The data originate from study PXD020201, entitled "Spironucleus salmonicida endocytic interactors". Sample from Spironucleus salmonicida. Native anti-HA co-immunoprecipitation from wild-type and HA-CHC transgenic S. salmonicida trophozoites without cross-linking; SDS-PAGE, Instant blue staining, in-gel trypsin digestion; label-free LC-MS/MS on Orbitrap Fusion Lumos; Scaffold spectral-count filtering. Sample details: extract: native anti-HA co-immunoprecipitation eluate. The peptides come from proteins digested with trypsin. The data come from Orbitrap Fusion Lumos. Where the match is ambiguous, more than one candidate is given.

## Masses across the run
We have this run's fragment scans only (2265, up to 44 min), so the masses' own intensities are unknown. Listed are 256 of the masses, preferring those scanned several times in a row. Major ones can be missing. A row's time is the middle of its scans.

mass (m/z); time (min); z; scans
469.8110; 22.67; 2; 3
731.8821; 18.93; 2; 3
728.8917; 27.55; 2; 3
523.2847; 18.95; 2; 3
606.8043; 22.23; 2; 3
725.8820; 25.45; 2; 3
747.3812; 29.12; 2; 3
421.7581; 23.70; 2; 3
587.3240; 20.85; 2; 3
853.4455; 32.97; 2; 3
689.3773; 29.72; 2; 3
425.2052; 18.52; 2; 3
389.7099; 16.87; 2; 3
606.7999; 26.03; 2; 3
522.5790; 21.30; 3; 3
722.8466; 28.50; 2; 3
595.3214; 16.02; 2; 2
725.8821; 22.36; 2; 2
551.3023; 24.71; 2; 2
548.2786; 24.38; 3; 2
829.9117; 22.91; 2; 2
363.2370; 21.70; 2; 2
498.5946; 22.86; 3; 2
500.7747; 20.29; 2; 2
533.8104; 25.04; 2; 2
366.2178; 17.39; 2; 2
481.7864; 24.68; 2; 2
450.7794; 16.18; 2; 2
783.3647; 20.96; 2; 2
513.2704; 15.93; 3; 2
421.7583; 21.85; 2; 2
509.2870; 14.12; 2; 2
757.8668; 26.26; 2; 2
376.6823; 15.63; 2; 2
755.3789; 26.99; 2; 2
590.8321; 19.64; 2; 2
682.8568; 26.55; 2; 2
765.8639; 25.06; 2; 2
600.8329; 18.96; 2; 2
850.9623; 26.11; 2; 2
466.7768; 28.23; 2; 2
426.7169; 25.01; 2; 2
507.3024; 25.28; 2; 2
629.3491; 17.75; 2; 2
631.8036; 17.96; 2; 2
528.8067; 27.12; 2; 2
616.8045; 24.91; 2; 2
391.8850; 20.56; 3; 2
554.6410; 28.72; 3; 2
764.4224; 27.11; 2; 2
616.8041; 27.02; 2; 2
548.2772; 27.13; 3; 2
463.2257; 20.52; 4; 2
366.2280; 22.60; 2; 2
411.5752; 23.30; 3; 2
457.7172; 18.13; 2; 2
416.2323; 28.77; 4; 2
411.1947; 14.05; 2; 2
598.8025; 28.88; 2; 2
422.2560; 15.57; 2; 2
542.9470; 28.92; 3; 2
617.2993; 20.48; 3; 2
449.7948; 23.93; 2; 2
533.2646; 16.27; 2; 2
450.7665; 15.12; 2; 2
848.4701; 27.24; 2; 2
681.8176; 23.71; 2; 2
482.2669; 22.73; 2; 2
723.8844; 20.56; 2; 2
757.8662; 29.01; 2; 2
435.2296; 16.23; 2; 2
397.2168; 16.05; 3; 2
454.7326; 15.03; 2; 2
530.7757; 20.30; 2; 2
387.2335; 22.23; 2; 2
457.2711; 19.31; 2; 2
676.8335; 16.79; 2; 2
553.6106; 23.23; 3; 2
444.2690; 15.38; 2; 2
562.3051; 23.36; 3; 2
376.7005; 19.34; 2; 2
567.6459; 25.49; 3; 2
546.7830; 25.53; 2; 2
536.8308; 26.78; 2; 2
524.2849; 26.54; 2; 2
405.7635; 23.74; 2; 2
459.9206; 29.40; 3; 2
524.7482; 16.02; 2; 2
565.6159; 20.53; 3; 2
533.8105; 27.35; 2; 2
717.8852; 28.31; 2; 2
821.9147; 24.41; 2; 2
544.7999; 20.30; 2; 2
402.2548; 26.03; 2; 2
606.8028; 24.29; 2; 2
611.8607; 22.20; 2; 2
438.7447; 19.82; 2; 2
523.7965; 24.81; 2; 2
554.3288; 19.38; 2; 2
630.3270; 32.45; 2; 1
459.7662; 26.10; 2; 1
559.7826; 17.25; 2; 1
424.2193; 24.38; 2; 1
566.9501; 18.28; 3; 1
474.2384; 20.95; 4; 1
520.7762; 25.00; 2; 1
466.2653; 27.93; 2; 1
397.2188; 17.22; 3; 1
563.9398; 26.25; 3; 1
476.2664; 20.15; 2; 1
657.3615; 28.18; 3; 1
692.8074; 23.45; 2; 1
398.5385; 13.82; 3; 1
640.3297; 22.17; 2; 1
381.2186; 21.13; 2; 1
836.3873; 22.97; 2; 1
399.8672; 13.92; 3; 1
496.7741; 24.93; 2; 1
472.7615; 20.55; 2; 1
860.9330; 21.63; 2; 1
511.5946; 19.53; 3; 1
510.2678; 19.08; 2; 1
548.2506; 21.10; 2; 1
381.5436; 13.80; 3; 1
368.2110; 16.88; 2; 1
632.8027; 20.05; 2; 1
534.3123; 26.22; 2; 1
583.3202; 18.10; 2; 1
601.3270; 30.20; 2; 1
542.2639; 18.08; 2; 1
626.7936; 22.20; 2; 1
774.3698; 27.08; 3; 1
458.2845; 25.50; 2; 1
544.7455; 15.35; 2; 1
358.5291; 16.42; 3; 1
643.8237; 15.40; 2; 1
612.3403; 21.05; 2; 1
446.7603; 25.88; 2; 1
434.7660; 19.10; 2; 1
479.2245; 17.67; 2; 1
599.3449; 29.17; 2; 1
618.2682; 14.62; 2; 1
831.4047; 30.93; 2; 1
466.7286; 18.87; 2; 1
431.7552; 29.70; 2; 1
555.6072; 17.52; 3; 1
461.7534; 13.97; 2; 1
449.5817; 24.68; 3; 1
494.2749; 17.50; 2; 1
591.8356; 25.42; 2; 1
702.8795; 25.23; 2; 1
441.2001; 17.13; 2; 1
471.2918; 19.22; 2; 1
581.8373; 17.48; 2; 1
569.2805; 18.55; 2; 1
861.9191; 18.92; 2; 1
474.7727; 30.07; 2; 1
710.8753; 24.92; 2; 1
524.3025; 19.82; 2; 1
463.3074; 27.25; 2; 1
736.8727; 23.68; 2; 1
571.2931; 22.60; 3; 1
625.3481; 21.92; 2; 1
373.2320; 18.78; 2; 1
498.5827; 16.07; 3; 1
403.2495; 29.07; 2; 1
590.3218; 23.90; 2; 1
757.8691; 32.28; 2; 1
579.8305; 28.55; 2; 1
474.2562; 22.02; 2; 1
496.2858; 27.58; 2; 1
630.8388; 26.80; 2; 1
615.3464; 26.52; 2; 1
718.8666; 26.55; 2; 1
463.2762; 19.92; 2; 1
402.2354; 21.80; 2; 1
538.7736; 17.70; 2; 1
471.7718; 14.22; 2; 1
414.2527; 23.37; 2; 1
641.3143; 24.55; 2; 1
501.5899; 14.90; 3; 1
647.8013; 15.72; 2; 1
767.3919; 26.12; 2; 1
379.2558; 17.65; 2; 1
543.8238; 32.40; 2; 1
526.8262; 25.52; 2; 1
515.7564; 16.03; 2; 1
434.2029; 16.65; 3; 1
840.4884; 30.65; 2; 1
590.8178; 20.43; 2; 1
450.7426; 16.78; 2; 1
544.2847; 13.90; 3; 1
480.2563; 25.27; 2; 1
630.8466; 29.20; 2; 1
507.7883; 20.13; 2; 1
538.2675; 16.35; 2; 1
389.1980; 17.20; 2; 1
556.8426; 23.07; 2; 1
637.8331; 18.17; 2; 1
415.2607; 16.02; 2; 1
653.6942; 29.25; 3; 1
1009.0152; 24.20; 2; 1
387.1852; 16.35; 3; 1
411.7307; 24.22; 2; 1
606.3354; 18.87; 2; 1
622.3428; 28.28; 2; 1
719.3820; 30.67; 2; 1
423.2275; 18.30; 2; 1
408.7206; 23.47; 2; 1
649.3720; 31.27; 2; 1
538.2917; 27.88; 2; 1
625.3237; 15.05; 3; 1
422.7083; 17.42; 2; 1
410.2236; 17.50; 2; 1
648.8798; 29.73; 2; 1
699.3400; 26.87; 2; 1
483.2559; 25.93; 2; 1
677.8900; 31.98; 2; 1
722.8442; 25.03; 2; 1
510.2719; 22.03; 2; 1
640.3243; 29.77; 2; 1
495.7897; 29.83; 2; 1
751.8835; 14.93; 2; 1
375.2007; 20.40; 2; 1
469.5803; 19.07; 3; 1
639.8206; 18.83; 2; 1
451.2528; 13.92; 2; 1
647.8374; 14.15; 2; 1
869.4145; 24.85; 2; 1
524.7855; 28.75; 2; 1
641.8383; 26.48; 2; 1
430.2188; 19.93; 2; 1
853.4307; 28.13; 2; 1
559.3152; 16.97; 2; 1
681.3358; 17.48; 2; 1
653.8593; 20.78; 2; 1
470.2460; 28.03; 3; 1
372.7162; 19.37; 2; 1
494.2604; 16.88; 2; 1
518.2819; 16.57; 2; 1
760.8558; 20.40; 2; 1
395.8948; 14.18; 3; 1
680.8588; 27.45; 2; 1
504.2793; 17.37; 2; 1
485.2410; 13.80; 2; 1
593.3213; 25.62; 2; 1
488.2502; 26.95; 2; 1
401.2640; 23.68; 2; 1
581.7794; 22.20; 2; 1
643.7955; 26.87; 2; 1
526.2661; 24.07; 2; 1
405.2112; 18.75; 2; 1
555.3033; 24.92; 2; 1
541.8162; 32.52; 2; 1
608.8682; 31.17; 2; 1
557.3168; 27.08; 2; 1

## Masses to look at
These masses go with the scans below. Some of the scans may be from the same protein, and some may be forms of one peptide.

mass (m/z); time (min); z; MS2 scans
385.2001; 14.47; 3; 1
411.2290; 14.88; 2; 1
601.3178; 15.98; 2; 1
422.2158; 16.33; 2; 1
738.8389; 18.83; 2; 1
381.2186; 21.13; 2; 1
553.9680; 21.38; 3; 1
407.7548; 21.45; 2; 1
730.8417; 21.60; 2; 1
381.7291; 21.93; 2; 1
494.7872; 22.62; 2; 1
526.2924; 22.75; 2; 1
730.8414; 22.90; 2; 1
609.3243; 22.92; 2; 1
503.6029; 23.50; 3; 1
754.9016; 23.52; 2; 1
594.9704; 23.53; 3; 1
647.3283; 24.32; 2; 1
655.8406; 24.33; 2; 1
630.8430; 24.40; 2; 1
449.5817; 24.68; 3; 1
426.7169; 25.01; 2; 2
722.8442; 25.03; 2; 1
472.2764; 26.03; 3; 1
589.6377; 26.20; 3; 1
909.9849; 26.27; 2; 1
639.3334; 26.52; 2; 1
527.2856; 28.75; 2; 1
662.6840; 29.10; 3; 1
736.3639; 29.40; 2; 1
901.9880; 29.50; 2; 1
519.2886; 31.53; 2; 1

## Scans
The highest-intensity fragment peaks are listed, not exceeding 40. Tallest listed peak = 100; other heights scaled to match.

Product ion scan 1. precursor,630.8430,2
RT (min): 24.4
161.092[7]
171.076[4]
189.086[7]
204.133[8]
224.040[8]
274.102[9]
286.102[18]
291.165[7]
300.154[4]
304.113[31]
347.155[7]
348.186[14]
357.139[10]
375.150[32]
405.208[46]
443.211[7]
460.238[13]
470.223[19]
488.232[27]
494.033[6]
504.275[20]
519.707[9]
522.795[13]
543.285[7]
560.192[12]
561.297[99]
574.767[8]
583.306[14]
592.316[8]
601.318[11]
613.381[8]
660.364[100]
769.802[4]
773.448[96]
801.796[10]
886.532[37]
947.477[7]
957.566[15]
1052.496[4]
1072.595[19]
Suggested sequence: TSDALLVGVGGSGK
ID confidence: 99%
Other candidates: none
Source protein: Dynein heavy chain (SS50377_11139, V6M597)
Explained peaks:
660.36: y_8
561.30: y_7
773.45: y_9
405.21: y_5
886.53: y_10
375.15: b_4
304.11: b_3
488.23: b_5
504.28: y_6
470.22: b_5-H2O
1072.60: y_12
286.10: b_3-H2O
957.57: y_11
348.19: y_4
583.31: b_6-H2O
460.24: a_5
601.32: b_6
357.14: b_4-H2O
274.10: int(SDA)
204.13: y_2
291.17: y_3
189.09: b_2
543.29: y_7-H2O
161.09: a_2
347.16: a_4
171.08: b_2-H2O
300.15: int(DAL)

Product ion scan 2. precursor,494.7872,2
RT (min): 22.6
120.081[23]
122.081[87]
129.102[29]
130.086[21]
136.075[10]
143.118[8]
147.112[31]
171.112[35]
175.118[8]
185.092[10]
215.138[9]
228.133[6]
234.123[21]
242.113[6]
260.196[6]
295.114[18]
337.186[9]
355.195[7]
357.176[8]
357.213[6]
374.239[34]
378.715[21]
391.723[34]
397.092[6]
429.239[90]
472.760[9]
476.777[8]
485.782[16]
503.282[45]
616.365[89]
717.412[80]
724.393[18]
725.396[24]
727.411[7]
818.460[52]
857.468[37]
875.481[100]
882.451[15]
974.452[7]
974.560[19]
Suggested sequence: LGTTLENLK
ID confidence: 99%
Other candidates: none
Source protein: Rubrerythrin 1 (SS50377_11266, V6LWN8)
Explained peaks:
875.48: y_8
429.24: y_8-H2O^2
616.37: y_5
717.41: y_6
818.46: y_7
503.28: y_4
857.47: y_8-H2O
171.11: b_2
374.24: y_3
147.11: y_1
129.10: y_1-H2O
130.09: y_1-NH3
485.78: p-H2O^2
215.14: int(TL)
357.18: int(LEN)
143.12: a_2
355.20: b_4-H2O
260.20: y_2
357.21: y_3-NH3
228.13: int(NL)

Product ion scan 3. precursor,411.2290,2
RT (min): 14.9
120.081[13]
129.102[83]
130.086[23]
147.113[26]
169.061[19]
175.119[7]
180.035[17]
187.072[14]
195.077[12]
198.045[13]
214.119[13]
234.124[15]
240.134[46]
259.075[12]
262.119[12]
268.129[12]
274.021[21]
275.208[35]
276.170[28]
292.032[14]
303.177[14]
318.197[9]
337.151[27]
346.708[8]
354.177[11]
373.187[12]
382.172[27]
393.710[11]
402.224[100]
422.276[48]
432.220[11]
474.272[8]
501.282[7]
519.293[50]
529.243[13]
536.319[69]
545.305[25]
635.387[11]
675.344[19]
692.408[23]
Suggested sequence: EGVNFKK
ID confidence: 99%
Other candidates: none
Source protein: Dynein heavy chain (SS50377_11139, V6M597)
Explained peaks:
402.22: p-H2O^2
129.10: y_1-H2O
536.32: y_4
519.29: y_4-NH3
422.28: y_3
275.21: y_2
276.17: int(FK)
382.17: b_4-H2O
147.11: y_1
692.41: y_6
130.09: y_1-NH3
169.06: b_2-H2O
675.34: b_6
234.12: int(NF-CO)
187.07: b_2
529.24: b_5-H2O
120.08: F immonium
214.12: int(VN)
268.13: b_3-H2O
262.12: int(NF)
635.39: y_5
318.20: y_5^2
346.71: y_6^2

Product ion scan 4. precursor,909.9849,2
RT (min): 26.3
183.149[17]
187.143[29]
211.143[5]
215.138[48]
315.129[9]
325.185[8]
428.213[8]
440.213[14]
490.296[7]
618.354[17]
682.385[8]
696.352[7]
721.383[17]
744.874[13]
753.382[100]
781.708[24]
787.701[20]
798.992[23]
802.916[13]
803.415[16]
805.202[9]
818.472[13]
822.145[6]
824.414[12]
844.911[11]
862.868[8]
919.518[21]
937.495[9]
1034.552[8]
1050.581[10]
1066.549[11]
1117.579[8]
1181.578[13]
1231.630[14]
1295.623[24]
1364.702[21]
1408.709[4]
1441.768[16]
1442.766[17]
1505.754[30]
Suggested sequence: TIVPINDM[Oxidation]TTVQTITR
ID confidence: 99%
Other candidates: none
Source protein: Dynein heavy chain (SS50377_11139, V6M597)
Explained peaks:
753.38: y_13^2
215.14: b_2
1505.75: y_13
187.14: a_2
1295.62: y_11
919.52: y_8
721.38: y_13-CH4SO^2
1442.77: y_13-CH4SO 13C
618.35: y_5
183.15: int(PI-CO)
1441.77: y_13-CH4SO
803.42: y_14^2 13C
1231.63: y_11-CH4SO
440.21: int(PIND)
802.92: y_14^2
1181.58: y_10
818.47: y_7
744.87: y_13-NH3^2
1066.55: y_9
937.50: b_9-CH4SO
325.19: int(PIN)
1117.58: y_10-CH4SO
490.30: y_4
211.14: int(PI)
1408.71: y_12

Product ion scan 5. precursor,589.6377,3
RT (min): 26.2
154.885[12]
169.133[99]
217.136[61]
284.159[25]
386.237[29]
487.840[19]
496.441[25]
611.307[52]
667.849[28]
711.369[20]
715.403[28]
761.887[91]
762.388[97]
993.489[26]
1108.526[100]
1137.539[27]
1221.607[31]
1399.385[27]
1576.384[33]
Suggested sequence: LMTSLLDDYNKSPAAK
ID confidence: 99%
Other candidates: none
Source protein: Dynein heavy chain (SS50377_11139, V6M597)
Explained peaks:
1108.53: y_10
762.39: y_14^2 13C
761.89: y_14^2
217.14: a_2
611.31: y_11^2
1221.61: y_11
386.24: y_4
715.40: y_7
667.85: y_12^2
993.49: y_9
711.37: y_13^2

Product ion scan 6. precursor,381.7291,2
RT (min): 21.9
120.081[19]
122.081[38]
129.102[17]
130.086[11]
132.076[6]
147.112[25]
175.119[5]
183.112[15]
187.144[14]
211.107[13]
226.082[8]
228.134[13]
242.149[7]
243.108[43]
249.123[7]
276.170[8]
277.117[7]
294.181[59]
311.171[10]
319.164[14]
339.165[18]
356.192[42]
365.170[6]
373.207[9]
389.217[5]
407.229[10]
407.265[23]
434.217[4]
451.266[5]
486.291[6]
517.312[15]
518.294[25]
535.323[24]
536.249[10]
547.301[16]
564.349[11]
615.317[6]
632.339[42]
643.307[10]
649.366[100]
Suggested sequence: no confident match

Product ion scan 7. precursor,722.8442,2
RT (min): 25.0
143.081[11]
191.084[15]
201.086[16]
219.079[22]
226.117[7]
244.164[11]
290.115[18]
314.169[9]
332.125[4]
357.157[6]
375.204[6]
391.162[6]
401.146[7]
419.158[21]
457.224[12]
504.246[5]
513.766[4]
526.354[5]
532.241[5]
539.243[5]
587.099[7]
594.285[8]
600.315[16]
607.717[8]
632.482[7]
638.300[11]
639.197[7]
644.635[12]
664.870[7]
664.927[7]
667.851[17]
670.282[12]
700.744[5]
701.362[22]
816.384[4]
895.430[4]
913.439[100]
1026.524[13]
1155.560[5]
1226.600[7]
Suggested sequence: SMAELPDTPQMPK
ID confidence: 99%
Other candidates: none
Source protein: Dynein heavy chain (SS50377_11139, V6M597)
Explained peaks:
913.44: y_8
701.36: y_6
219.08: b_2
419.16: b_4
290.12: b_3
201.09: int(AE)
600.32: y_5
191.08: a_2
1026.52: y_9
670.28: int(PDTPQM)
457.22: y_8^2
244.16: y_2
314.17: int(AEL)
226.12: int(PQ)
1226.60: y_11
401.15: b_4-H2O
357.16: int(PQM)
375.20: y_3
391.16: a_4
1155.56: y_10
532.24: b_5
539.24: int(PDTPQ)
504.25: a_5
816.38: y_7
513.77: y_9^2
895.43: y_8-H2O
332.13: int(MAE)

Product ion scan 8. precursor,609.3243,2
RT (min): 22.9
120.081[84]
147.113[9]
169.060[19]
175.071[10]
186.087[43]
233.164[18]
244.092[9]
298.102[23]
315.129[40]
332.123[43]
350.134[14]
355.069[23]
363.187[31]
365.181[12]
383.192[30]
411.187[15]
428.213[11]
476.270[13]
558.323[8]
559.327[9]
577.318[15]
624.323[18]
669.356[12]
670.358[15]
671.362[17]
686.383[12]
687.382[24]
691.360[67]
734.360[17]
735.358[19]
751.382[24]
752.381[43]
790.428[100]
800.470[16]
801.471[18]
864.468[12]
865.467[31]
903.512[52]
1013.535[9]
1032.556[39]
Suggested sequence: ANELVNTLSEK
ID confidence: 99%
Other candidates: none
Source protein: Dynein heavy chain (SS50377_11139, V6M597)
Explained peaks:
790.43: y_7
691.36: y_6
903.51: y_8
186.09: b_2
315.13: b_3
1032.56: y_9
363.19: y_3
298.10: b_3-NH3
169.06: b_2-NH3
577.32: y_5
411.19: b_4-NH3
476.27: y_4
428.21: b_4
244.09: int(NE)
147.11: y_1

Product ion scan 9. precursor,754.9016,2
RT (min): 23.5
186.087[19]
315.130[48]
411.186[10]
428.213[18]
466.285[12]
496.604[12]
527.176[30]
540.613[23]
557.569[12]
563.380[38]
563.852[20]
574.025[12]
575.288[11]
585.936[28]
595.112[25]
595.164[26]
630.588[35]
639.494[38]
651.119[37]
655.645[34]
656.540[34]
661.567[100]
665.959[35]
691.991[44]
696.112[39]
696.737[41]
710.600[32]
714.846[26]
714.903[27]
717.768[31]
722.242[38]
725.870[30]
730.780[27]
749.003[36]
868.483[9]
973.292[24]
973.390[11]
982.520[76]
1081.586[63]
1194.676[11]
Relative to scan 8, the neutral mass is about 291.15 Da heavier. Shared peaks include that scan's b_2, b_3 and b_4. Moved by the same mass: scan 8's y_5 to 868.48 (y_7 here), y_6 to 982.52 (y_8 here), y_7 to 1081.59 (y_9 here), y_8 to 1194.68 (y_10 here).
Suggested sequence: ANELVNTLSEKYK
ID confidence: 90%
Other candidates: none
Source protein: Dynein heavy chain (SS50377_11139, V6M597)
Explained peaks:
982.52: y_8
1081.59: y_9
315.13: b_3
186.09: b_2
428.21: b_4
1194.68: y_10
411.19: b_4-NH3
868.48: y_7

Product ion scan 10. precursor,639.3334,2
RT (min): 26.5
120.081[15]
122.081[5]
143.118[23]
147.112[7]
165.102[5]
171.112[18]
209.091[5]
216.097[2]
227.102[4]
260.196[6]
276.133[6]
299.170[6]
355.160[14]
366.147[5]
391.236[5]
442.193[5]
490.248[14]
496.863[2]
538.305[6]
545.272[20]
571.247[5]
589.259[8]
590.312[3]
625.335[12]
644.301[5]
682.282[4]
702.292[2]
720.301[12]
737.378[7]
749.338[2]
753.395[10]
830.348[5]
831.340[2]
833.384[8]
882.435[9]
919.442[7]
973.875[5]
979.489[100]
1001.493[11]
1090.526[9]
Suggested sequence: GLQPEQSFMIK
ID confidence: 99%
Other candidates: none
Source protein: Dynein heavy chain (SS50377_11139, V6M597)
Explained peaks:
979.49: y_8
143.12: a_2
545.27: y_9-H2O^2
171.11: b_2
120.08: F immonium
490.25: y_8^2
355.16: int(QPE)
720.30: int(PEQSFM)
625.34: y_5
753.40: y_6
882.44: y_7
1090.53: y_9-NH3
589.26: int(PEQSF)
147.11: y_1
260.20: y_2
299.17: b_3
538.31: y_4
391.24: y_3
366.15: int(SFM)
209.09: int(PE-H2O)
442.19: int(PEQS)
227.10: int(PE)
216.10: int(QS)

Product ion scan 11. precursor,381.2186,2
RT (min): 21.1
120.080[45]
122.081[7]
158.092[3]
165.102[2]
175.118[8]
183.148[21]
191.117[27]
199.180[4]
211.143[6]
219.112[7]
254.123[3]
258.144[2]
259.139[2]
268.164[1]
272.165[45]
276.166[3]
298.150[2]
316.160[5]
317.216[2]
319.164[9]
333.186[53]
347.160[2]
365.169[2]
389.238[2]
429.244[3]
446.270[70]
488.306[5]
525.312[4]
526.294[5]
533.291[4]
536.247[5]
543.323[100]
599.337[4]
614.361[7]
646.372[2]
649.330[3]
Suggested sequence: FAPLGTR
ID confidence: 99%
Other candidates: none
Source protein: Dynein heavy chain (SS50377_11139, V6M597)
Explained peaks:
543.32: y_5
446.27: y_4
333.19: y_3
272.17: y_5^2
120.08: F immonium
191.12: a_2
183.15: int(PL-CO)
175.12: y_1
219.11: b_2
614.36: y_6
211.14: int(PL)
526.29: y_5-NH3
316.16: b_3
525.31: y_5-H2O
429.24: b_4
158.09: y_1-NH3
276.17: y_2
298.15: b_3-H2O
259.14: y_2-NH3
268.16: int(PLG)

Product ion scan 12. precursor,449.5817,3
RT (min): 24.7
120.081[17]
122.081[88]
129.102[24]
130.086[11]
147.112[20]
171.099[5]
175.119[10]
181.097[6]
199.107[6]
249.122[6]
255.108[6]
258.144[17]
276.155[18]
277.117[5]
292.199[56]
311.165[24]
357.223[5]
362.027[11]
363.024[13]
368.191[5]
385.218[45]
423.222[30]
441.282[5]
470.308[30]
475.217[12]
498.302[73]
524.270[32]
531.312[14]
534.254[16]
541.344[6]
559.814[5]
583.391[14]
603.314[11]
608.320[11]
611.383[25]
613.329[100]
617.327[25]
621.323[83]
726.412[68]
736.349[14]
Suggested sequence: IDRLIDPTFEK
ID confidence: 99%
Other candidates: none
Source protein: Dynein heavy chain (SS50377_11139, V6M597)
Explained peaks:
621.32: y_5
498.30: b_4
726.41: b_6
385.22: b_3
524.27: y_4
470.31: a_4
423.22: y_3
617.33: y_10^2
611.38: b_5
311.17: y_5^2
129.10: y_1-H2O
147.11: y_1
276.16: y_2
258.14: y_2-H2O
120.08: F immonium
736.35: y_6
583.39: a_5
475.22: int(PTFE)
603.31: y_5-H2O
130.09: y_1-NH3
608.32: y_10-H2O^2
249.12: int(TF)
199.11: int(PT)
181.10: int(PT-H2O)
357.22: a_3
277.12: int(FE)
368.19: b_3-NH3
559.81: y_9^2

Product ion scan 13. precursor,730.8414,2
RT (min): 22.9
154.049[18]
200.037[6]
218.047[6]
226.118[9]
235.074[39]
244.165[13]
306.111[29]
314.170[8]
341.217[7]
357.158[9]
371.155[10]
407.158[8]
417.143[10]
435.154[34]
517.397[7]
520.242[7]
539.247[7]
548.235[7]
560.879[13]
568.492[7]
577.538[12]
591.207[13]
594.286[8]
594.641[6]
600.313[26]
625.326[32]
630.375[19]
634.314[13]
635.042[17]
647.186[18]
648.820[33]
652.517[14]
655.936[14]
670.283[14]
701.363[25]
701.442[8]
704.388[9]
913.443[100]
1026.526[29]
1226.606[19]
Compared with scan 7, this peptide measures about 15.99 Da heavier. The peaks in common include that scan's y_2, y_5, y_6, y_8, y_9 and y_11. Moved by the same mass: that scan's b_2 to 235.07, b_3 to 306.11, b_4 to 435.15, b_5 to 548.24.
Suggested sequence: SM[Oxidation]AELPDTPQMPK
ID confidence: 99%
Other candidates: none
Source protein: Dynein heavy chain (SS50377_11139, V6M597)
Explained peaks:
913.44: y_8
235.07: b_2
435.15: b_4
306.11: b_3
1026.53: y_9
600.31: y_5
701.36: y_6
1226.61: y_11
670.28: int(PDTPQM)
244.17: y_2
371.16: b_4-CH4SO
417.14: b_4-H2O
226.12: int(PQ)
357.16: int(PQM)
407.16: a_4
314.17: int(AEL)
548.24: b_5
539.25: int(PDTPQ)
520.24: a_5

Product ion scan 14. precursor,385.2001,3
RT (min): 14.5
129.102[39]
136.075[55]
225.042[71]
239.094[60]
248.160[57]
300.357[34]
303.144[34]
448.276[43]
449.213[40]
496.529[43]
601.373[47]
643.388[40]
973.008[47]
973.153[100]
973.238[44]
Suggested sequence: YREQESLTK
ID confidence: 90%
Other candidates: none
Source protein: Kinase, PIKK (SS50377_18530, V6LDB6)
Explained peaks:
248.16: y_2
136.08: Y immonium
448.28: y_4
449.21: b_3
129.10: y_1-H2O
303.14: b_2-NH3

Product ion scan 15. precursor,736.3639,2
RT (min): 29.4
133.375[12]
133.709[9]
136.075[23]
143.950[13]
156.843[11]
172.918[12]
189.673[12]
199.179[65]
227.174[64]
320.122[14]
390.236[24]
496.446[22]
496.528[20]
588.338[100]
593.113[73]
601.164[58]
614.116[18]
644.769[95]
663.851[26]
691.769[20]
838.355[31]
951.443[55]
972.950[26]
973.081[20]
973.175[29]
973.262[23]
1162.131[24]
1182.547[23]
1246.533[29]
Suggested sequence: LIYMIDDLNM[Oxidation]SK
ID confidence: 90%
Other candidates: none
Source protein: Dynein heavy chain (SS50377_11139, V6M597)
Explained peaks:
199.18: a_2
227.17: b_2
951.44: y_8
838.36: y_7
390.24: b_3
136.08: Y immonium

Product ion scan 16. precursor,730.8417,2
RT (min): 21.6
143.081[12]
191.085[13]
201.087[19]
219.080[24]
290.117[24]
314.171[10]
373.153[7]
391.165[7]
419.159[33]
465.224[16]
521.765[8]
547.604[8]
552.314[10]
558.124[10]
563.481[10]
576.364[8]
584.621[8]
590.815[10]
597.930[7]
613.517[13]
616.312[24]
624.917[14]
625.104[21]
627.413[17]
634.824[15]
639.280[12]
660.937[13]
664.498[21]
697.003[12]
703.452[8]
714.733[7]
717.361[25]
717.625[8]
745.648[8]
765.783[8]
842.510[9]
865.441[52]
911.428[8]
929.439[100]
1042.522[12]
Compared with scan 7, this peptide measures about 15.99 Da heavier. Shared peaks include that scan's b_2, b_3 and b_4. Shifted by that mass, divided by the ion's charge: that scan's y_5 to 616.31, y_6 to 717.36, y_8 to 929.44, y_8^2 to 465.22, y_9 to 1042.52.
Suggested sequence: SMAELPDTPQM[Oxidation]PK
ID confidence: 99%
Other candidates: none
Source protein: Dynein heavy chain (SS50377_11139, V6M597)
Explained peaks:
929.44: y_8
865.44: y_8-CH4SO
419.16: b_4
717.36: y_6
290.12: b_3
616.31: y_5
219.08: b_2
201.09: int(AE)
465.22: y_8^2
191.09: a_2
1042.52: y_9
552.31: y_5-CH4SO
314.17: int(AEL)
521.77: y_9^2
911.43: y_8-H2O
373.15: int(PQM[Oxidation])
391.17: a_4

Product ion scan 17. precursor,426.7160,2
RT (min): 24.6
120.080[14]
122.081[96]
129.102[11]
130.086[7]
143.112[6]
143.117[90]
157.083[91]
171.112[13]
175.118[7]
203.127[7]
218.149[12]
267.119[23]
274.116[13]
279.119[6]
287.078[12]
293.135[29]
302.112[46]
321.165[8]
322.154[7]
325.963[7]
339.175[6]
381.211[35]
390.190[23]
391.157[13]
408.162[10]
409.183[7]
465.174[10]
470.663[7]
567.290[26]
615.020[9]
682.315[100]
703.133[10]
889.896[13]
Suggested sequence: GLDWYAK
ID confidence: 95%
Other candidates: none
Source protein: Rubrerythrin 1 (SS50377_11266, V6LWN8)
Explained peaks:
682.32: y_5
143.12: a_2
381.21: y_3
567.29: y_4
171.11: b_2
218.15: y_2
129.10: y_1-H2O
465.17: int(DWY)
130.09: y_1-NH3

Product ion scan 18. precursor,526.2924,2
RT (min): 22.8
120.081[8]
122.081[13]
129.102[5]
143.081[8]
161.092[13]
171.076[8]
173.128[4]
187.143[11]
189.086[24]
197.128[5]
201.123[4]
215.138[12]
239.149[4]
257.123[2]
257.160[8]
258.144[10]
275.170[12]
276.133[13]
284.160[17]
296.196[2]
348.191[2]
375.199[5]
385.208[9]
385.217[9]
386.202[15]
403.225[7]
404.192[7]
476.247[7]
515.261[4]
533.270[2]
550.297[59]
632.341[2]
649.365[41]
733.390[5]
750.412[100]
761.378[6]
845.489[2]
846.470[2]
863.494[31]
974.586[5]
Suggested sequence: STITVFQQK
ID confidence: 99%
Other candidates: none
Source protein: Dynein heavy chain (SS50377_11139, V6M597)
Explained peaks:
750.41: y_6
550.30: y_4
863.49: y_7
189.09: b_2
284.16: b_3-H2O
386.20: y_3-NH3
161.09: a_2
276.13: int(FQ)
215.14: int(TI)
275.17: y_2
187.14: int(TI-CO)
258.14: y_2-NH3
385.21: b_4-H2O
385.22: y_3-H2O
120.08: F immonium
171.08: b_2-H2O
257.16: y_2-H2O
404.19: int(FQQ)
476.25: int(TVFQ)
129.10: y_1-H2O
197.13: int(TI-H2O)
733.39: y_6-NH3
375.20: int(VFQ)
201.12: int(TV)
173.13: int(TV-CO)
348.19: int(TVF)
533.27: y_4-NH3
257.12: int(QQ)
846.47: y_7-NH3
845.49: y_7-H2O
632.34: y_5-NH3

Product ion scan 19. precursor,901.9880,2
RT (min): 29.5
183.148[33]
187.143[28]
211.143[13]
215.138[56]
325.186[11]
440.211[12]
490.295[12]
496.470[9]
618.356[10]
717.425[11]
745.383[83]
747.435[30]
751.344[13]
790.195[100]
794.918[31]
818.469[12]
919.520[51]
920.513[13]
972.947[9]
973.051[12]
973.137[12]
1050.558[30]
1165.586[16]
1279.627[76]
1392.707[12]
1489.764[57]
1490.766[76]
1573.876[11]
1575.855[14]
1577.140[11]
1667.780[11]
Relative to scan 4, this peptide measures about 15.99 Da lighter. Recurring here: scan 4's b_2, y_4, y_5, y_7 and y_8. Shifted by that mass: that scan's y_9 to 1050.56, y_10 to 1165.59, y_11 to 1279.63, y_12 to 1392.71, y_13 to 1489.76.
Suggested sequence: TIVPINDMTTVQTITR
ID confidence: 99%
Other candidates: none
Source protein: Dynein heavy chain (SS50377_11139, V6M597)
Explained peaks:
745.38: y_13^2
1279.63: y_11
1490.77: y_13 13C
1489.76: y_13
215.14: b_2
919.52: y_8
183.15: int(PI-CO)
794.92: y_14^2
1050.56: y_9
187.14: a_2
1165.59: y_10
211.14: int(PI)
818.47: y_7
440.21: int(PIND)
490.30: y_4
1392.71: y_12
717.43: y_6
325.19: int(PIN)
618.36: y_5

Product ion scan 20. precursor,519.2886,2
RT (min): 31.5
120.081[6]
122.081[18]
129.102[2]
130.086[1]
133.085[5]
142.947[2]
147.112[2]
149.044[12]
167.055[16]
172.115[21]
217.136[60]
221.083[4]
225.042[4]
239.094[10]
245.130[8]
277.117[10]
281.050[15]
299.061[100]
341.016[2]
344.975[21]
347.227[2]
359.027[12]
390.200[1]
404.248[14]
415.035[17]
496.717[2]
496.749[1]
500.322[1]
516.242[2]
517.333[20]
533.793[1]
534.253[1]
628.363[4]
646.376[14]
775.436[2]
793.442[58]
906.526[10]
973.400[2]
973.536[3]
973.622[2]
Suggested sequence: MIFEIGSLK
ID confidence: 99%
Other candidates: none
Source protein: Dynein heavy chain (SS50377_11139, V6M597)
Explained peaks:
217.14: a_2
793.44: y_7
517.33: y_5
646.38: y_6
404.25: y_4
906.53: y_8
277.12: int(FE)
245.13: b_2
120.08: F immonium
628.36: y_6-H2O
147.11: y_1
129.10: y_1-H2O
775.44: y_7-H2O
347.23: y_3
390.20: int(IFE)
130.09: y_1-NH3

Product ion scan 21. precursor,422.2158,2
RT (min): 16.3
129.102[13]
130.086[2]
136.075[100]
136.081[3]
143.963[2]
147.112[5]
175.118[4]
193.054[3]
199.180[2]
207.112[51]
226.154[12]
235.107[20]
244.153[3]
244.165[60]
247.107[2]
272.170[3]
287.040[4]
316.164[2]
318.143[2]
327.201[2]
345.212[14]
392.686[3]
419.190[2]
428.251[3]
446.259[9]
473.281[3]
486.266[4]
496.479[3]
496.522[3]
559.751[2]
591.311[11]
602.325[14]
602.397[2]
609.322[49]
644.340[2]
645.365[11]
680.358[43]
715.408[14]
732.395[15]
Suggested sequence: YAYTTPK
ID confidence: 99%
Other candidates: none
Source protein: Dynein heavy chain (SS50377_11139, V6M597)
Explained peaks:
136.08: Y immonium
244.17: y_2
207.11: a_2
609.32: y_5
680.36: y_6
235.11: b_2
345.21: y_3
129.10: y_1-H2O
226.15: y_2-H2O
591.31: y_5-H2O
446.26: y_4
147.11: y_1
428.25: y_4-H2O
327.20: y_3-H2O
130.09: y_1-NH3

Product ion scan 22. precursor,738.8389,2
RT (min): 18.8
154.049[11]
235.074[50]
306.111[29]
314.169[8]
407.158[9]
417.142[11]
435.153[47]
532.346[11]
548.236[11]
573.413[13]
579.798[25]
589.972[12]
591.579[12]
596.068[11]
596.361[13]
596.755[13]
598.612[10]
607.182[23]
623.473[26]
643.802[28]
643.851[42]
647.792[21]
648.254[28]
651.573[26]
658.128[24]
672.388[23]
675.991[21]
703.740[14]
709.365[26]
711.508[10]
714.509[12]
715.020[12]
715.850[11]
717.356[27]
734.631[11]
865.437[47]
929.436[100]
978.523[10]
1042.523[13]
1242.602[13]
Compared with scan 16, this peptide measures about 15.99 Da heavier. Recurring here: that scan's y_6, y_8 and y_9. Moved by the same mass: that scan's b_2 to 235.07, b_3 to 306.11, b_4 to 435.15.
Suggested sequence: SM[Oxidation]AELPDTPQM[Oxidation]PK
ID confidence: 90%
Other candidates: none
Source protein: Dynein heavy chain (SS50377_11139, V6M597)
Explained peaks:
929.44: y_8
235.07: b_2
435.15: b_4
865.44: y_8-CH4SO
306.11: b_3
717.36: y_6
1242.60: y_11
1042.52: y_9
548.24: b_5
417.14: b_4-H2O
978.52: y_9-CH4SO
407.16: a_4
314.17: int(AEL)

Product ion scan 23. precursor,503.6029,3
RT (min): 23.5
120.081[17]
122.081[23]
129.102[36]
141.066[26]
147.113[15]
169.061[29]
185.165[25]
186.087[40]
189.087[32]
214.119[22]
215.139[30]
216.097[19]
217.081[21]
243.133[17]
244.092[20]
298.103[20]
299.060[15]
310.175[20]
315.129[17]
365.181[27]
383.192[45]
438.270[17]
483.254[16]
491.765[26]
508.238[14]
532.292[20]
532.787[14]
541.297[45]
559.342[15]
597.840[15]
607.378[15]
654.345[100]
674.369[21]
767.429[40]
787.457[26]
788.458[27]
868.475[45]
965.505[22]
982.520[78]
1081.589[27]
The same neutral mass as scan 9, in a different charge state and at about the same time. Shared peaks include that scan's b_2, b_3, y_7, y_8 and y_9.
Suggested sequence: ANELVNTLSEKYK
ID confidence: 99%
Other candidates: none
Source protein: Dynein heavy chain (SS50377_11139, V6M597)
Explained peaks:
654.35: y_5
982.52: y_8
868.48: y_7
541.30: y_9^2
767.43: y_6
186.09: b_2
129.10: y_1-H2O
189.09: int(SE-CO)
215.14: int(TL)
169.06: b_2-NH3
1081.59: y_9
491.77: y_8^2
214.12: int(VN)
217.08: int(SE)
532.29: y_9-H2O^2
244.09: int(NE)
298.10: b_3-NH3
310.18: y_2
216.10: int(NT)
438.27: y_3
315.13: b_3
243.13: int(EL)
483.25: y_8-NH3^2
147.11: y_1
597.84: y_10^2
532.79: y_9-NH3^2
508.24: int(SEKY)

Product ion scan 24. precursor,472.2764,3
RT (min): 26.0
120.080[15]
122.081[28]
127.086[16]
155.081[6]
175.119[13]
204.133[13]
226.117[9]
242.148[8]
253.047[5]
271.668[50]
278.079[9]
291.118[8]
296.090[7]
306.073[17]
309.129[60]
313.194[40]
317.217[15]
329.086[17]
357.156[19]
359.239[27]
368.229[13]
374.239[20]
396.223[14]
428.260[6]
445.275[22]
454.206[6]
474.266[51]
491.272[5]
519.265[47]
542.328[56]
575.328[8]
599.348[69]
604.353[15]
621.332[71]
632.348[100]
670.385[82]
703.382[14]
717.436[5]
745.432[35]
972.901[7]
Suggested sequence: NGHPILLAGPAGLGK
ID confidence: 99%
Other candidates: none
Source protein: Dynein heavy chain (SS50377_11139, V6M597)
Explained peaks:
632.35: b_6
670.39: y_8
599.35: y_7
309.13: b_3
542.33: y_6
271.67: y_6^2
519.27: b_5
745.43: b_7
445.28: y_5
374.24: y_4
127.09: int(GP-CO)
604.35: a_6
317.22: y_3
396.22: int(PAGLG)
204.13: y_2
226.12: int(AGP)
242.15: int(LAG)
291.12: b_3-H2O
155.08: int(GP)
717.44: a_7
491.27: a_5

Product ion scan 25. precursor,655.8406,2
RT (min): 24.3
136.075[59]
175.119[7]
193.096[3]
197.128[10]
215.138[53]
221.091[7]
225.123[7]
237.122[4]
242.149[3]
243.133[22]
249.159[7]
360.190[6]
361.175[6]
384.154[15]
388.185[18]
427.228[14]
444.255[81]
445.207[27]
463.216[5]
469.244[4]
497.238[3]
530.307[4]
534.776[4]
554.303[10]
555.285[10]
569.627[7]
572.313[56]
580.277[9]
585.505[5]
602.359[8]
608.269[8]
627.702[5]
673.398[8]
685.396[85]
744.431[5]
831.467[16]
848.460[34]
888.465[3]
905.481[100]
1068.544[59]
Suggested sequence: ELYGYIQPATR
ID confidence: 99%
Other candidates: none
Source protein: Dynein heavy chain (SS50377_11139, V6M597)
Explained peaks:
905.48: y_8
685.40: y_6
444.26: y_4
136.08: Y immonium
1068.54: y_9
572.31: y_5
215.14: a_2
848.46: y_7
445.21: b_4-H2O
243.13: b_2
388.19: b_3-H2O
384.15: int(YGY)
427.23: y_4-NH3
555.29: y_5-NH3
554.30: y_5-H2O
608.27: b_5-H2O
221.09: int(YG)
225.12: b_2-H2O
175.12: y_1
463.22: b_4
534.78: y_9^2
497.24: int(LYGY)
193.10: int(YG-CO)
242.15: int(IQ)
Probable co-eluting peptide: TYNTQNNSTISAASVLQR, 3+, precursor 656.66. Ions: y_5 602.36, y_6 673.40, y_7 744.43, y_8 831.47

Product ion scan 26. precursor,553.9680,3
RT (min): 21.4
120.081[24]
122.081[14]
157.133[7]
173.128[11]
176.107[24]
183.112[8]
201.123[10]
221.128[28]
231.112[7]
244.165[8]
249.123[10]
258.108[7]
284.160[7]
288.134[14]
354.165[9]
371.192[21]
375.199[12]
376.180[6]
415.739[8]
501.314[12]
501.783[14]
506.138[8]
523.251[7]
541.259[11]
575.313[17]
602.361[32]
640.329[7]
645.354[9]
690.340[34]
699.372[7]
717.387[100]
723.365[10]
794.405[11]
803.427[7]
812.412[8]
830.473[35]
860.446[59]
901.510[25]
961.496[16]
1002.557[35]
Suggested sequence: QELSTVTAIDTTRPK
ID confidence: 99%
Other candidates: none
Source protein: Dynein heavy chain (SS50377_11139, V6M597)
Explained peaks:
717.39: y_6
1002.56: y_9
830.47: y_7
602.36: y_5
901.51: y_8
371.19: b_3
501.78: y_9^2
501.31: y_4
173.13: int(LS-CO)
541.26: b_5-H2O
201.12: int(LS)
354.17: b_3-NH3
645.35: y_12^2
244.17: y_2
812.41: b_8-H2O
415.74: y_7^2
183.11: int(LS-H2O)
640.33: b_6-H2O
258.11: b_2
699.37: y_6-H2O

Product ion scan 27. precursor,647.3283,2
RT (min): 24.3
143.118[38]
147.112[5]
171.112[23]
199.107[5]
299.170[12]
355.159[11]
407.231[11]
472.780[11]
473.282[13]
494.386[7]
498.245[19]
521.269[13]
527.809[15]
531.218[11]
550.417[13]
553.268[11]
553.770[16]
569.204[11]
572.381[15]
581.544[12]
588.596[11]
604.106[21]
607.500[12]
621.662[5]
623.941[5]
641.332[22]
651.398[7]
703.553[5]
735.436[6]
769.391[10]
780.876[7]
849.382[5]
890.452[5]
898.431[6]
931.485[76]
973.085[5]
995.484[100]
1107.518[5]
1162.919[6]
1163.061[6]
Relative to scan 10, this peptide measures about 15.99 Da heavier. Shared peaks include scan 10's b_2, b_3 and y_1. Moved by the same mass: scan 10's y_3 to 407.23, y_5 to 641.33, y_6 to 769.39, y_7 to 898.43, y_8 to 995.48.
Suggested sequence: GLQPEQSFM[Oxidation]IK
ID confidence: 99%
Other candidates: none
Source protein: Dynein heavy chain (SS50377_11139, V6M597)
Explained peaks:
995.48: y_8
931.49: y_8-CH4SO
143.12: a_2
171.11: b_2
641.33: y_5
498.25: y_8^2
299.17: b_3
355.16: int(QPE)
553.27: y_9-H2O^2
407.23: y_3
769.39: y_6
898.43: y_7
147.11: y_1

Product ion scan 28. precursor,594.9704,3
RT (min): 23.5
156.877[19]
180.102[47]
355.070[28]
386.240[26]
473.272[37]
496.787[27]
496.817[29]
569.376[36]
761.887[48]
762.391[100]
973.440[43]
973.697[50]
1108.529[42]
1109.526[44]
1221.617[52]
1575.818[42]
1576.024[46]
Compared with scan 5, this peptide measures about 16.00 Da heavier. Recurring here: that scan's y_4, y_10, y_11 and y_14^2.
Suggested sequence: LM[Oxidation]TSLLDDYNKSPAAK
ID confidence: 90%
Other candidates: none
Source protein: Dynein heavy chain (SS50377_11139, V6M597)
Explained peaks:
1221.62: y_11
761.89: y_14^2
1109.53: y_10 13C
1108.53: y_10
473.27: y_5
386.24: y_4

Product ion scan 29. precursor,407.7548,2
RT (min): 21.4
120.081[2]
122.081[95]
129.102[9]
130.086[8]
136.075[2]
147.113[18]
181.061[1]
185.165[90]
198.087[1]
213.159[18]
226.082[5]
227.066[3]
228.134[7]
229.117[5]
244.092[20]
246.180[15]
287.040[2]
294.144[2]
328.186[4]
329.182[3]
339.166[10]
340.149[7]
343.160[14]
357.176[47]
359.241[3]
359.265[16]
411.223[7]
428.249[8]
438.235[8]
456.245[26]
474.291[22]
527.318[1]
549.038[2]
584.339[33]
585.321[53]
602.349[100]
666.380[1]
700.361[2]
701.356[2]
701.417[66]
Suggested sequence: LVQDLVK
ID confidence: 99%
Other candidates: none
Source protein: Dynein heavy chain (SS50377_11139, V6M597)
Explained peaks:
602.35: y_5
185.17: a_2
701.42: y_6
585.32: y_5-NH3
357.18: int(QDL)
584.34: y_5-H2O
456.25: b_4
474.29: y_4
244.09: int(QD)
213.16: b_2
147.11: y_1
359.27: y_3
246.18: y_2
343.16: int(VQD)
129.10: y_1-H2O
438.24: b_4-H2O
428.25: a_4
130.09: y_1-NH3
228.13: int(VQ)
229.12: int(DL)
328.19: int(DLV)

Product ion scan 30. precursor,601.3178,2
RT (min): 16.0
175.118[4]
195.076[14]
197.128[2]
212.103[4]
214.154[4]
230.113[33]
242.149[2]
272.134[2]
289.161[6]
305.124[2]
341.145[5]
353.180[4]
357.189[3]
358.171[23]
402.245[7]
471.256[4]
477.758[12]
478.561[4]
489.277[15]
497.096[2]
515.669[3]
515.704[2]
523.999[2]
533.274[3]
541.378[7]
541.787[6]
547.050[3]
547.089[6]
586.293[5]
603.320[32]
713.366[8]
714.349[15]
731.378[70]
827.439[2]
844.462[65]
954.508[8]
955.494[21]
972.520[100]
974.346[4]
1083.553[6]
Suggested sequence: TQQIQNSINR
ID confidence: 99%
Other candidates: none
Source protein: Dynein heavy chain (SS50377_11139, V6M597)
Explained peaks:
972.52: y_8
731.38: y_6
844.46: y_7
230.11: b_2
603.32: y_5
358.17: b_3
955.49: y_8-NH3
489.28: y_4
714.35: y_6-NH3
477.76: y_8-H2O^2
954.51: y_8-H2O
402.25: y_3
289.16: y_2
1083.55: y_9-NH3
541.79: y_9-H2O^2
341.15: b_3-NH3
586.29: y_5-NH3
212.10: b_2-H2O
175.12: y_1
214.15: int(QI-CO)
471.26: b_4
357.19: y_6-H2O^2
827.44: y_7-NH3
272.13: y_2-NH3
242.15: int(QI)

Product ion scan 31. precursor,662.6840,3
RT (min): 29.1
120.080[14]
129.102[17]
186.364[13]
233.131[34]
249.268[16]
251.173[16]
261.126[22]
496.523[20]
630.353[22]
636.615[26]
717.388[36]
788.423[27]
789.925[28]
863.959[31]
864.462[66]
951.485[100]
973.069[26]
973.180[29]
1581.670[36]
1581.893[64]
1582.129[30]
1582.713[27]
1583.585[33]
Suggested sequence: M[Oxidation]IFEIGSLKYASPATVSR
ID confidence: 90%
Other candidates: none
Source protein: Dynein heavy chain (SS50377_11139, V6M597)
Explained peaks:
951.49: y_9
717.39: y_7
233.13: a_2
789.93: y_15^2
788.42: y_8
261.13: b_2
630.35: y_6
120.08: F immonium

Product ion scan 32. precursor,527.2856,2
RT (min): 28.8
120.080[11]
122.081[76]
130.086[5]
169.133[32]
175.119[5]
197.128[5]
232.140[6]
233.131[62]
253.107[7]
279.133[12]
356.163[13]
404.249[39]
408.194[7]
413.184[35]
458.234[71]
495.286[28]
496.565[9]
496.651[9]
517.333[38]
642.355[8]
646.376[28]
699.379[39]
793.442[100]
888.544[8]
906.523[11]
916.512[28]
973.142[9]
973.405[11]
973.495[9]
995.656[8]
Compared with scan 20, this peptide measures about 15.99 Da heavier. Recurring here: scan 20's y_4, y_5, y_6, y_7 and y_8.
Suggested sequence: M[Oxidation]IFEIGSLK
ID confidence: 99%
Other candidates: none
Source protein: Dynein heavy chain (SS50377_11139, V6M597)
Explained peaks:
793.44: y_7
233.13: a_2
404.25: y_4
517.33: y_5
495.29: p-CH4SO^2
646.38: y_6
906.52: y_8
120.08: F immonium
408.19: b_3
197.13: b_2-CH4SO
130.09: y_1-NH3

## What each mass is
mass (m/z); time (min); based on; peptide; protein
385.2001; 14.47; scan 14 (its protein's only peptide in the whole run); YREQESLTK; Kinase, PIKK (V6LDB6) (rests on one peptide)
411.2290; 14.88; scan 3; EGVNFKK; Dynein heavy chain (V6M597)
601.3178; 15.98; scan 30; TQQIQNSINR; Dynein heavy chain (V6M597)
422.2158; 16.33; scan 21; YAYTTPK; Dynein heavy chain (V6M597)
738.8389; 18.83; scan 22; SM[Oxidation]AELPDTPQM[Oxidation]PK; Dynein heavy chain (V6M597)
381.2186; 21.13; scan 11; FAPLGTR; Dynein heavy chain (V6M597)
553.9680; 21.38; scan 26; QELSTVTAIDTTRPK; Dynein heavy chain (V6M597)
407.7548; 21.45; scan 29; LVQDLVK; Dynein heavy chain (V6M597)
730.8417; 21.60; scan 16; SMAELPDTPQM[Oxidation]PK; Dynein heavy chain (V6M597)
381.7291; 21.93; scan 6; unknown; -
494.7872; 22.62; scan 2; LGTTLENLK; Rubrerythrin 1 (V6LWN8)
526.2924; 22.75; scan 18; STITVFQQK; Dynein heavy chain (V6M597)
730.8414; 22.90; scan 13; SM[Oxidation]AELPDTPQMPK; Dynein heavy chain (V6M597)
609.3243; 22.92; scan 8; ANELVNTLSEK; Dynein heavy chain (V6M597)
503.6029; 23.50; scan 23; ANELVNTLSEKYK; Dynein heavy chain (V6M597)
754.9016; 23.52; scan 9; ANELVNTLSEKYK; Dynein heavy chain (V6M597)
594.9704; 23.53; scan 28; LM[Oxidation]TSLLDDYNKSPAAK; Dynein heavy chain (V6M597)
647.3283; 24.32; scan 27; GLQPEQSFM[Oxidation]IK; Dynein heavy chain (V6M597)
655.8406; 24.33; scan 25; ELYGYIQPATR; Dynein heavy chain (V6M597)
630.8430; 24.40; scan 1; TSDALLVGVGGSGK; Dynein heavy chain (V6M597)
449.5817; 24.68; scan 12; IDRLIDPTFEK; Dynein heavy chain (V6M597)
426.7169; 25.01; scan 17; GLDWYAK; Rubrerythrin 1 (V6LWN8)
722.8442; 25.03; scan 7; SMAELPDTPQMPK; Dynein heavy chain (V6M597)
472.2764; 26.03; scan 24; NGHPILLAGPAGLGK; Dynein heavy chain (V6M597)
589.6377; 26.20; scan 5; LMTSLLDDYNKSPAAK; Dynein heavy chain (V6M597)
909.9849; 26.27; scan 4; TIVPINDM[Oxidation]TTVQTITR; Dynein heavy chain (V6M597)
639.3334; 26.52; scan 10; GLQPEQSFMIK; Dynein heavy chain (V6M597)
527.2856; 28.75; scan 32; M[Oxidation]IFEIGSLK; Dynein heavy chain (V6M597)
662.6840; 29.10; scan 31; M[Oxidation]IFEIGSLKYASPATVSR; Dynein heavy chain (V6M597)
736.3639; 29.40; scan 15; LIYMIDDLNM[Oxidation]SK; Dynein heavy chain (V6M597)
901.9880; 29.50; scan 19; TIVPINDMTTVQTITR; Dynein heavy chain (V6M597)
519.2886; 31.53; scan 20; MIFEIGSLK; Dynein heavy chain (V6M597)

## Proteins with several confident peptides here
- Scans 1, 3, 4, 5, 7, 8, 9, 10, 11, 12, 13, 15, 16, 18, 19, 20, 21, 22, 23, 24, 25, 26, 27, 28, 29, 30, 31 and 32: 20 peptides of Dynein heavy chain (SS50377_11139, V6M597). These scans cover residues 49-59, 69-79, 135-145, 158-170, 212-229, 260-268, 283-314, 449-463, 511-517, 519-530, 617-623, 713-734, 816-829, 1028-1040, 1046-1052 and 1069-1078 of its 2502 residues.
- Scans 2 and 17: 2 peptides of Rubrerythrin 1 (SS50377_11266, V6LWN8). These scans cover residues 103-111 and 210-216 of its 217 residues.